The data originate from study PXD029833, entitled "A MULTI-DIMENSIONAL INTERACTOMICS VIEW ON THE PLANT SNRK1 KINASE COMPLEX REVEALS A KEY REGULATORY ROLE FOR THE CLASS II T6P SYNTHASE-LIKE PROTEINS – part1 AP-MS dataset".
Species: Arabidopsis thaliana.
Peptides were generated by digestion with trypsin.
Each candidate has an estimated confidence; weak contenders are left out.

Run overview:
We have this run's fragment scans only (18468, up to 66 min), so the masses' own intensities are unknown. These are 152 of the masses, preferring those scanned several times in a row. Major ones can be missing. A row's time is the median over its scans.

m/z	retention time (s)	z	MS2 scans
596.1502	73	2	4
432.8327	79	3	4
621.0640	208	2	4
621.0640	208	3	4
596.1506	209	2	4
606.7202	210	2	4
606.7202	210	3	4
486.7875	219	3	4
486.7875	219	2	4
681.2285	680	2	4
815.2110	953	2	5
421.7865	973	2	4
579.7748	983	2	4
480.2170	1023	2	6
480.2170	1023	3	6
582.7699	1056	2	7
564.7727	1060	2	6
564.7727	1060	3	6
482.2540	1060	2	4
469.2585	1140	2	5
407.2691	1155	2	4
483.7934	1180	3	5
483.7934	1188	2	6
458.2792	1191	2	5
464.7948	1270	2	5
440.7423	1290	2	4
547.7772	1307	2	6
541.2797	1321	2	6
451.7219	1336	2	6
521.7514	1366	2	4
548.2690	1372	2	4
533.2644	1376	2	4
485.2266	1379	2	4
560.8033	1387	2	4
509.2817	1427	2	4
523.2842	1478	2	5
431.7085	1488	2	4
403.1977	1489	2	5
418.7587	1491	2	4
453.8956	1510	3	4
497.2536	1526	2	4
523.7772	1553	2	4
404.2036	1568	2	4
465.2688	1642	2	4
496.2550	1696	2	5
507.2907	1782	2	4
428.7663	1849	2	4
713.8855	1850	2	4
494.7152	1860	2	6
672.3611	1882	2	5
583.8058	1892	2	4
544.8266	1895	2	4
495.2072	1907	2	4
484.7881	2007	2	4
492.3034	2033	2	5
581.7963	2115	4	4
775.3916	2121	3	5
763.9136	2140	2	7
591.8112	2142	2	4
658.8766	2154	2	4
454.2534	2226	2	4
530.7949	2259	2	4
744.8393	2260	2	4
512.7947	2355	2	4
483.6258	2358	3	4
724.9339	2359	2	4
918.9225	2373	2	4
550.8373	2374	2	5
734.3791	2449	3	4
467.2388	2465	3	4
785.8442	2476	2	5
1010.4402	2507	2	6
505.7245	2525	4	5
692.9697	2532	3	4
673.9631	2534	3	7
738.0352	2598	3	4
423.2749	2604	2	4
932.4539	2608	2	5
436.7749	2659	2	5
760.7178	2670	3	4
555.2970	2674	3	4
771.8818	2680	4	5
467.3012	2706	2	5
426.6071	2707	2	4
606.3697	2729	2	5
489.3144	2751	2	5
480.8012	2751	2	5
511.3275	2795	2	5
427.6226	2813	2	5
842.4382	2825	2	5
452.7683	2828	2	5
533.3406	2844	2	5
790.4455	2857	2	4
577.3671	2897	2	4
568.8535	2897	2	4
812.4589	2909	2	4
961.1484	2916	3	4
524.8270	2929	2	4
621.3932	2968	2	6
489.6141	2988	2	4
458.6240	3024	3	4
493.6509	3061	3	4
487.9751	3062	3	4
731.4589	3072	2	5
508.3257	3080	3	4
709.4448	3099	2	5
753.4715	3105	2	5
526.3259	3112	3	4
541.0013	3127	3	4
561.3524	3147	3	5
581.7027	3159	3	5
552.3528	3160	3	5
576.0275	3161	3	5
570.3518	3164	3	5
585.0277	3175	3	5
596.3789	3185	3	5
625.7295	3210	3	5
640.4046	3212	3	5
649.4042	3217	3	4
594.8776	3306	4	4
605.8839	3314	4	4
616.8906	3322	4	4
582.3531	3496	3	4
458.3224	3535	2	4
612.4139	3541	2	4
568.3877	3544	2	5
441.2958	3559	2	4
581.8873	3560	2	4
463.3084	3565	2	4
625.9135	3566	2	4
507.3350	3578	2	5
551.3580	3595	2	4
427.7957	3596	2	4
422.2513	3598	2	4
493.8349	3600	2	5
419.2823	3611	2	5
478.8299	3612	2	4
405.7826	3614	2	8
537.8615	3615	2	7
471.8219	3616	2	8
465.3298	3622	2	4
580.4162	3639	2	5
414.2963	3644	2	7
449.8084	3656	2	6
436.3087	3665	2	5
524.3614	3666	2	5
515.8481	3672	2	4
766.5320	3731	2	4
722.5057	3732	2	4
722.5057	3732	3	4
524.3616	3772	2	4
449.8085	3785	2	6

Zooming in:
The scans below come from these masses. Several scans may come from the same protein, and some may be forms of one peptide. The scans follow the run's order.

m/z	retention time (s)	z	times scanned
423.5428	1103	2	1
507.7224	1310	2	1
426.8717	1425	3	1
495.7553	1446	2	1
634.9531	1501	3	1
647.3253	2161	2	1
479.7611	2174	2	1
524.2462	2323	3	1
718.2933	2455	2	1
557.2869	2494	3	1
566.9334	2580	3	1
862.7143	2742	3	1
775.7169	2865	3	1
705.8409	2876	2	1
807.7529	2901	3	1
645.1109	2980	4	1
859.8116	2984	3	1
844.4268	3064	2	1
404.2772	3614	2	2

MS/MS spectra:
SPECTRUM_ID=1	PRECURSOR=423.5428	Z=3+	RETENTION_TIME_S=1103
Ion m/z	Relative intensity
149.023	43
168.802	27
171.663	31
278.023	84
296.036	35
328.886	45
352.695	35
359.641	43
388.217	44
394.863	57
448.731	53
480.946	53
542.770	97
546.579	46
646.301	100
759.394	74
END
Call: SPSTHIGHNYR
How sure: 90%
Interpreted peaks: y7++ 448.731, y9++ 542.770, y5 646.301, y6 759.394

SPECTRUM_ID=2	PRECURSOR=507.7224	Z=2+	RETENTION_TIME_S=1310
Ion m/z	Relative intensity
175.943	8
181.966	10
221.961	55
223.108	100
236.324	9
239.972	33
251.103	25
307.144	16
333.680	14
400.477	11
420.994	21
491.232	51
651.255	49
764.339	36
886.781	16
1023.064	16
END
Call: SYIC(cam)PSC(cam)K
How sure: 99%
Interpreted peaks: a2 223.108, b2 251.103, y2 307.144, y4 491.232, y5 651.255, y6 764.339

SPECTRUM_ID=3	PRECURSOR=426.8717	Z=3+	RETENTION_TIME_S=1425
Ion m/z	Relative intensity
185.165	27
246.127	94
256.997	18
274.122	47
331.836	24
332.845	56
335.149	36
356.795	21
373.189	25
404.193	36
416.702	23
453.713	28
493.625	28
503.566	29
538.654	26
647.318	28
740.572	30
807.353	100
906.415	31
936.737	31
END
Call: VC(cam)LVC(cam)DKPC(cam)K
How sure: 90%
Interpreted peaks: b3 373.189, y3 404.193, y7++ 453.713, y5 647.318, y6 807.353, y7 906.415

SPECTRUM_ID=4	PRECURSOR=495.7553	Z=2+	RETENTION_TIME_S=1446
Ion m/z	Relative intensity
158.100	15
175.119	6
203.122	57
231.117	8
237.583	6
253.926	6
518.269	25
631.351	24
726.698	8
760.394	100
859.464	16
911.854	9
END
Call: MVELTNQR
How sure: 99%
Interpreted peaks: y1 175.119, a2 203.122, b2 231.117, y4 518.269, y5 631.351, y6 760.394, y7 859.464

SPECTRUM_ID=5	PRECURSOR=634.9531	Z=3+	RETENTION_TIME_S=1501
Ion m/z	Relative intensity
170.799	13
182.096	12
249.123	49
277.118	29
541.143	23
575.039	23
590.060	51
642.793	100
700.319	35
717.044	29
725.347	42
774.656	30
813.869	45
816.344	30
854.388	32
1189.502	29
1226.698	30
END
Call: FEEVNPNEKADDENPR
How sure: 60%
Alternatives: anything else [40%]
Interpreted peaks: a2 249.123, b2 277.118, y11++ 642.793, y14++ 813.869, y7 816.344

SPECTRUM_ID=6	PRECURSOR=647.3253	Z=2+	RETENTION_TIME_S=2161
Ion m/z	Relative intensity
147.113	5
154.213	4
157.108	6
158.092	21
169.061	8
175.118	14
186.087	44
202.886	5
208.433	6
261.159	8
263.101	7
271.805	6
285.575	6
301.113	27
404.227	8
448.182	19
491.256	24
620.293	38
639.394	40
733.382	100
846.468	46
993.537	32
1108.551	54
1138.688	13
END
Call: NADFIIESGATR
How sure: 99%
Interpreted peaks: y1-H2O 157.108, a2 158.092, b2-NH3 169.061, y1 175.118, b2 186.087, internal-FI 261.159, internal-DF 263.101, b3 301.113, y4 404.227, b4 448.182, y5 491.256, y6 620.293, y7 733.382, y8 846.468, y9 993.537, y10 1108.551

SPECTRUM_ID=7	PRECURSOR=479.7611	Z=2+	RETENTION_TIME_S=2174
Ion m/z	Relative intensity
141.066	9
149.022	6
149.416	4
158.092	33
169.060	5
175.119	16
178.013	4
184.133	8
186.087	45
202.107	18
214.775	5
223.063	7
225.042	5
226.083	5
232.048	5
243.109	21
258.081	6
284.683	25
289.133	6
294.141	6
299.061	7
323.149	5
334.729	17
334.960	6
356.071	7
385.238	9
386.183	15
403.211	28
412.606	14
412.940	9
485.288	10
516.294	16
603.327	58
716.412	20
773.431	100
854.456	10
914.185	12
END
Call: NAGLSLPMR
How sure: 99%
Interpreted peaks: a2 158.092, b2-NH3 169.060, y1 175.119, b2 186.087, b3-NH3 226.083, b3 243.109, y2-NH3 289.133, y3-NH3 386.183, y3 403.211, y4 516.294, y5 603.327, y6 716.412, y7 773.431

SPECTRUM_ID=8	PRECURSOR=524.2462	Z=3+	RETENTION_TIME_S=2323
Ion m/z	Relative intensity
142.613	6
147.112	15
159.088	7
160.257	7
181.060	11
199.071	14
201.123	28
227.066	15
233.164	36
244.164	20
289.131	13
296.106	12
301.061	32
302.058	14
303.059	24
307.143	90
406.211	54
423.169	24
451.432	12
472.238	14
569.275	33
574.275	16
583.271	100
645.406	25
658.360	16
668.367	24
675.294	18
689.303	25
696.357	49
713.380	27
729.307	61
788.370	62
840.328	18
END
Call: EDLKDIQC(cam)YVC(cam)K
How sure: 90%
Interpreted peaks: y1 147.112, b2-H2O 227.066, y2-H2O 289.131, y2 307.143, y3 406.211, internal-C(cam)YV 423.169, internal-DLKD 472.238, y4 569.275, b6-H2O 696.357, y5 729.307, y6-NH3 840.328

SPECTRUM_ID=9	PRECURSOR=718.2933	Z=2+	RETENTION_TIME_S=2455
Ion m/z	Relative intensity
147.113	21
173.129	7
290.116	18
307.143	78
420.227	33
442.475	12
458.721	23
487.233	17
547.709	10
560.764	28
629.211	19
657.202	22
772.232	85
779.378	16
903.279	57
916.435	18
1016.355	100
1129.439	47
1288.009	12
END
Call: C(pyrocam)GDFGHDMILC(cam)K
How sure: 70%
Alternatives: anything else [30%]
Interpreted peaks: y1 147.113, y2-NH3 290.116, y2 307.143, y3 420.227, y7++ 458.721, y8++ 487.233, y9++ 560.764, a6 629.211, b6 657.202, b7 772.232, y6 779.378, b8 903.279, y7 916.435, b9 1016.355, b10 1129.439

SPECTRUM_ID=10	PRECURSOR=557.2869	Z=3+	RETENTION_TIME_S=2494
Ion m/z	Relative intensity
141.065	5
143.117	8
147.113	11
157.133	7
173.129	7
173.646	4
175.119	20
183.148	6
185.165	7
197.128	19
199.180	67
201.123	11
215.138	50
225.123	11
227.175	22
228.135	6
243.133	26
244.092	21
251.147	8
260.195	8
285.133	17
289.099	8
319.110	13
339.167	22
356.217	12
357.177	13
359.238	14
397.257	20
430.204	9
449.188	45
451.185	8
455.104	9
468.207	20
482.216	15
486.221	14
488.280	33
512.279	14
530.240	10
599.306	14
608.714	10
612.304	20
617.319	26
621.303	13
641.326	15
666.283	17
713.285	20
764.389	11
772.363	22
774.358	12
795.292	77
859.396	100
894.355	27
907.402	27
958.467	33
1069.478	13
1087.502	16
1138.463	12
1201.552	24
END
Call: LLELNEVSMEDHIK
How sure: 99%
Interpreted peaks: y1 147.113, a2 199.180, b2 227.175, y2 260.195, internal-ELN-H2O 339.167, b3 356.217, internal-ELN 357.177, y3 397.257, y7++ 430.204, internal-ELNE 486.221, y4 512.279, y5 641.326, y6 772.363, y7 859.396, y8 958.467, y9-H2O 1069.478, y9 1087.502, y10 1201.552

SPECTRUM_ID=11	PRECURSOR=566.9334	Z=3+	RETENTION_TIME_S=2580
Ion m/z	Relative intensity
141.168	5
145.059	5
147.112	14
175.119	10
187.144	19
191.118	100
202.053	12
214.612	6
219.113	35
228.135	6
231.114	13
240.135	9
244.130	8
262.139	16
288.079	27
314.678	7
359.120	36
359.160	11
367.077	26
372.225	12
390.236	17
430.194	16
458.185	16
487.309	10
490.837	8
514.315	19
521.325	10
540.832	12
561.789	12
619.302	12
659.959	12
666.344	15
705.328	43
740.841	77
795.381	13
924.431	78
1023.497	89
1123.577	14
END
Call: AFAGDDVVEEFEKDK
How sure: 99%
Interpreted peaks: y1 147.112, a2 191.118, b2 219.113, y2-H2O 244.130, y2 262.139, internal-AGDD 359.120, y3-H2O 372.225, y3 390.236, y9++ 561.789, y10++ 619.302, y5 666.344, y12++ 705.328, y13++ 740.841, y6 795.381, y7 924.431, y8 1023.497

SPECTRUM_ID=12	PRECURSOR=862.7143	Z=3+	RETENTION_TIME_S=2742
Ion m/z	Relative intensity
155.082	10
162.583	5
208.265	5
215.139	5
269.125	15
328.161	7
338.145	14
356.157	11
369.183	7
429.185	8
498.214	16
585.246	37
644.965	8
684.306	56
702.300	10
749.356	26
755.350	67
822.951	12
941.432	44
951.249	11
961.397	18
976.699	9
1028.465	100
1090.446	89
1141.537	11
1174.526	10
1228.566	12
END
Call: SFGHLC(cam)C(cam)VEPGNSLSWAVSC(cam)YR
How sure: 99%
Interpreted peaks: internal-PG 155.082, internal-PGN 269.125, internal-PGNS 356.157, b4 429.185, y3 498.214, y4 585.246, y5 684.306, b6 702.300, y6 755.350, y7 941.432, b8 961.397, y8 1028.465, b9 1090.446, y9 1141.537, y10 1228.566

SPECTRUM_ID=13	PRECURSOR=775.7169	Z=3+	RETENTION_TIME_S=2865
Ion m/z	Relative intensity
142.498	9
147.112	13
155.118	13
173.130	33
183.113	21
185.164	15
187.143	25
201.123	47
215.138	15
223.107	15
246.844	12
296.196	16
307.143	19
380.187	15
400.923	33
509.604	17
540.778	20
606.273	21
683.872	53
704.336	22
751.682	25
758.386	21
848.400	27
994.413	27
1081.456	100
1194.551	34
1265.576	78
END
Call: VTLTNTMSLVALSSC(cam)GHVFC(cam)K
How sure: 90%
Interpreted peaks: y1 147.112, a2 173.130, b2-H2O 183.113, internal-TL-CO 187.143, b2 201.123, internal-TL 215.138, b3-H2O 296.196, y2 307.143, y15++ 848.400, y8 994.413, y9 1081.456, y10 1194.551, y11 1265.576

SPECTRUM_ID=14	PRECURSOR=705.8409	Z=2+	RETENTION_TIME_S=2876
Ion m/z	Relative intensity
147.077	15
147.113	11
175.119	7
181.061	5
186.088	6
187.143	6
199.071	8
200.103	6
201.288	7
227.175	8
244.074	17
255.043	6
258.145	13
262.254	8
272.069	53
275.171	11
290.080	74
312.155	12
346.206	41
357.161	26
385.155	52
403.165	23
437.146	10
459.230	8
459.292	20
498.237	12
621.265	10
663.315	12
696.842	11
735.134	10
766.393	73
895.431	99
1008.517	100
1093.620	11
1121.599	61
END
Call: EC(cam)ILEC(cam)FLAQK
How sure: 99%
Interpreted peaks: y1 147.113, internal-AQ 200.103, internal-IL 227.175, y2-NH3 258.145, b2-H2O 272.069, y2 275.171, b2 290.080, y3 346.206, b3-H2O 385.155, b3 403.165, internal-EC(cam)F 437.146, y4 459.292, b4-H2O 498.237, p-H2O++ 696.842, y6 766.393, y7 895.431, y8 1008.517, y9 1121.599

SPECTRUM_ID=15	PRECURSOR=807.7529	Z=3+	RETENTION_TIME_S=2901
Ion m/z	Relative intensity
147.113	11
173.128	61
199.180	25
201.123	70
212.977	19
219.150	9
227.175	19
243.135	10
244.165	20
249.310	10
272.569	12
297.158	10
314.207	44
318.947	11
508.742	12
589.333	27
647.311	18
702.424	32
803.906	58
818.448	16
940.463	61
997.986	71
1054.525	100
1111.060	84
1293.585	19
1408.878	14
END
Call: SLLLDC(cam)LYNRDEQVIANSVAK
How sure: 90%
Interpreted peaks: y1 147.113, a2 173.128, internal-LL-CO 199.180, b2 201.123, internal-LL 227.175, b3 314.207, y6 589.333, y7 702.424, y14++ 803.906, y16++ 940.463, y17++ 997.986, y18++ 1054.525, y19++ 1111.060

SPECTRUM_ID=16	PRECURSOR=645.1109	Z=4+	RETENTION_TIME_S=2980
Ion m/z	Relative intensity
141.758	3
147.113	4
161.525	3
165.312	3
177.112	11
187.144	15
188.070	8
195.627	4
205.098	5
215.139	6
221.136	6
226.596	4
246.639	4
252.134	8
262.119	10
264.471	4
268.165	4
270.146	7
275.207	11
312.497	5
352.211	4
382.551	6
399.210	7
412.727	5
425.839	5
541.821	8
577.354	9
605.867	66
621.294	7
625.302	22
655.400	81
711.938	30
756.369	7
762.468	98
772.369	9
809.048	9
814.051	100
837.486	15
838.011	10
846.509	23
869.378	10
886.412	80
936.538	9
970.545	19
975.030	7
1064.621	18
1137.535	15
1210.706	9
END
Call: MPIGPEFNPATIVGALNRPEVVKK
How sure: 90%
Interpreted peaks: y1 147.113, internal-TI-CO 187.144, internal-TI 215.139, internal-PAT-H2O 252.134, internal-FN 262.119, internal-PIG 268.165, internal-PAT 270.146, y2 275.207, b4 399.210, y10++ 577.354, y11++ 605.867, b6 625.302, y12++ 655.400, y13++ 711.938, y14++ 762.468, b7 772.369, y16++ 846.509, b8-NH3 869.378, b8 886.412, b11-H2O 1137.535

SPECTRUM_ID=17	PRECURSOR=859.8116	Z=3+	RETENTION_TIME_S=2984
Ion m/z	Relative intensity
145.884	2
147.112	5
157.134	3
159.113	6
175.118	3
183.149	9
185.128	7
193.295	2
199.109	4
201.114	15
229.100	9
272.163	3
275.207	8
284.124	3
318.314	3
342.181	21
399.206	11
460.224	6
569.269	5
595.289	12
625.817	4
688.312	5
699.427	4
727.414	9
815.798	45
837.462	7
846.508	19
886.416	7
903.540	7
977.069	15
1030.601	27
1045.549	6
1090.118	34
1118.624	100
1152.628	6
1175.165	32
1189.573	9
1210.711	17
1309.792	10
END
Same neutral mass as scan 16, at another charge and at about the same time. The peaks in common include scan 16's b4, b8, y1, y2 and y16++.
Call: MPIGPEFNPATIVGALNRPEVVKK
How sure: 90%
Interpreted peaks: y1 147.112, internal-AL-CO 157.134, internal-AL 185.128, b2 229.100, y2 275.207, internal-GPE 284.124, b3 342.181, b4 399.206, y16++ 846.508, b8 886.416, y17++ 903.540, y18++ 977.069, y20++ 1090.118, y21++ 1118.624, y22++ 1175.165, y11 1210.711, y12 1309.792

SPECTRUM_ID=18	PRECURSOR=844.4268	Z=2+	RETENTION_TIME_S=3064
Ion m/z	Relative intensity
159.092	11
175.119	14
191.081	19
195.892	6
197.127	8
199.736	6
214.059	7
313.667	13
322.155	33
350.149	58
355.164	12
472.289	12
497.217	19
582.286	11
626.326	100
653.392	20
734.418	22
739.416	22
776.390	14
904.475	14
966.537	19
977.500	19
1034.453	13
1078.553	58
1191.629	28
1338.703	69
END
Call: YWFLTNEGIEFLR
How sure: 99%
Interpreted peaks: W immonium 159.092, y1 175.119, a2 322.155, b2 350.149, b3 497.217, y6 734.418, y8 977.500, y9 1078.553, y10 1191.629, y11 1338.703

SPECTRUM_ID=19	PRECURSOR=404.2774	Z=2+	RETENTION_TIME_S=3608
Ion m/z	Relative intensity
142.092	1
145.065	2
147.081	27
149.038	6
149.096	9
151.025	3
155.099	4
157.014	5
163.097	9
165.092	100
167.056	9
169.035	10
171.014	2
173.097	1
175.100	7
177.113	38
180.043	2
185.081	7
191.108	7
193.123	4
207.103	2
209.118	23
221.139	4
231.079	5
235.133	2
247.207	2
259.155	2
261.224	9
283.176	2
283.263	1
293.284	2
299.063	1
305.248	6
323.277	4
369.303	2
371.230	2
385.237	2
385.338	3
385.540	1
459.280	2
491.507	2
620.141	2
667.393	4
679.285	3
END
Call: no reliable match

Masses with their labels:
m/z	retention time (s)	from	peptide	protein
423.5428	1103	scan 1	SPSTHIGHNYR	CCHC-type domain-containing protein (A0A654FI58)
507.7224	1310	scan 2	SYIC(cam)PSC(cam)K	CSU1
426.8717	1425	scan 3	VC(cam)LVC(cam)DKPC(cam)K	CSU1
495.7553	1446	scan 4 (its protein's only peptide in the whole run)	MVELTNQR	MORF6 (rests on one peptide)
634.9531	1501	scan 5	FEEVNPNEKADDENPR (uncertain)	Poly [ADP-ribose] polymerase (A0A7G2EWU6), if the peptide is right
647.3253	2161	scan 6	NADFIIESGATR	Uncharacterized protein (A0A178VPN8)
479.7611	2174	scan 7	NAGLSLPMR	a variant or close relative of Uncharacterized protein (A0A178VPN8)
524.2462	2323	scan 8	EDLKDIQC(cam)YVC(cam)K	CCHC-type domain-containing protein (A0A654FI58)
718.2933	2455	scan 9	C(pyrocam)GDFGHDMILC(cam)K (uncertain)	CCHC-type domain-containing protein (A0A654FI58), if the peptide is right
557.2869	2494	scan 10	LLELNEVSMEDHIK	Poly [ADP-ribose] polymerase (A0A7G2EWU6)
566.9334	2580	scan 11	AFAGDDVVEEFEKDK	Poly [ADP-ribose] polymerase (A0A7G2EWU6)
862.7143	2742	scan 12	SFGHLC(cam)C(cam)VEPGNSLSWAVSC(cam)YR	CCHC-type domain-containing protein (A0A654FI58)
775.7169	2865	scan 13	VTLTNTMSLVALSSC(cam)GHVFC(cam)K	CSU1
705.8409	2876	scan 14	EC(cam)ILEC(cam)FLAQK	CSU1
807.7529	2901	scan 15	SLLLDC(cam)LYNRDEQVIANSVAK	PCP1
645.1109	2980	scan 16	MPIGPEFNPATIVGALNRPEVVKK	Poly [ADP-ribose] polymerase (A0A7G2EWU6)
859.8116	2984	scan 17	MPIGPEFNPATIVGALNRPEVVKK	Poly [ADP-ribose] polymerase (A0A7G2EWU6)
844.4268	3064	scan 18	YWFLTNEGIEFLR	RPS10A (or a close relative)
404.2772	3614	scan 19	unknown	-

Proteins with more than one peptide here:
- Scans 1, 8 and 12: 3 peptides of CCHC-type domain-containing protein (AN1_LOCUS14673, A0A654FI58). These scans cover residues 257-290 and 471-481 of its 553 residues. Scan 9 may belong here too.
- Scans 2, 3, 13 and 14: 4 peptides of E3 ubiquitin-protein ligase CSU1 (CSU1, Q9SY88). These scans cover residues 65-75, 218-246 and 258-267 of its 310 residues.
- Scans 6 and 7: 2 peptides of Uncharacterized protein (AXX17_At2g25510, A0A178VPN8) or of its close relatives.
- Scans 10, 11, 16 and 17: 3 peptides of Poly [ADP-ribose] polymerase (AT9943_LOCUS14638, A0A7G2EWU6). These scans cover residues 982-995, 1351-1365 and 1461-1484 of its 1537 residues. Scan 5 may belong here too.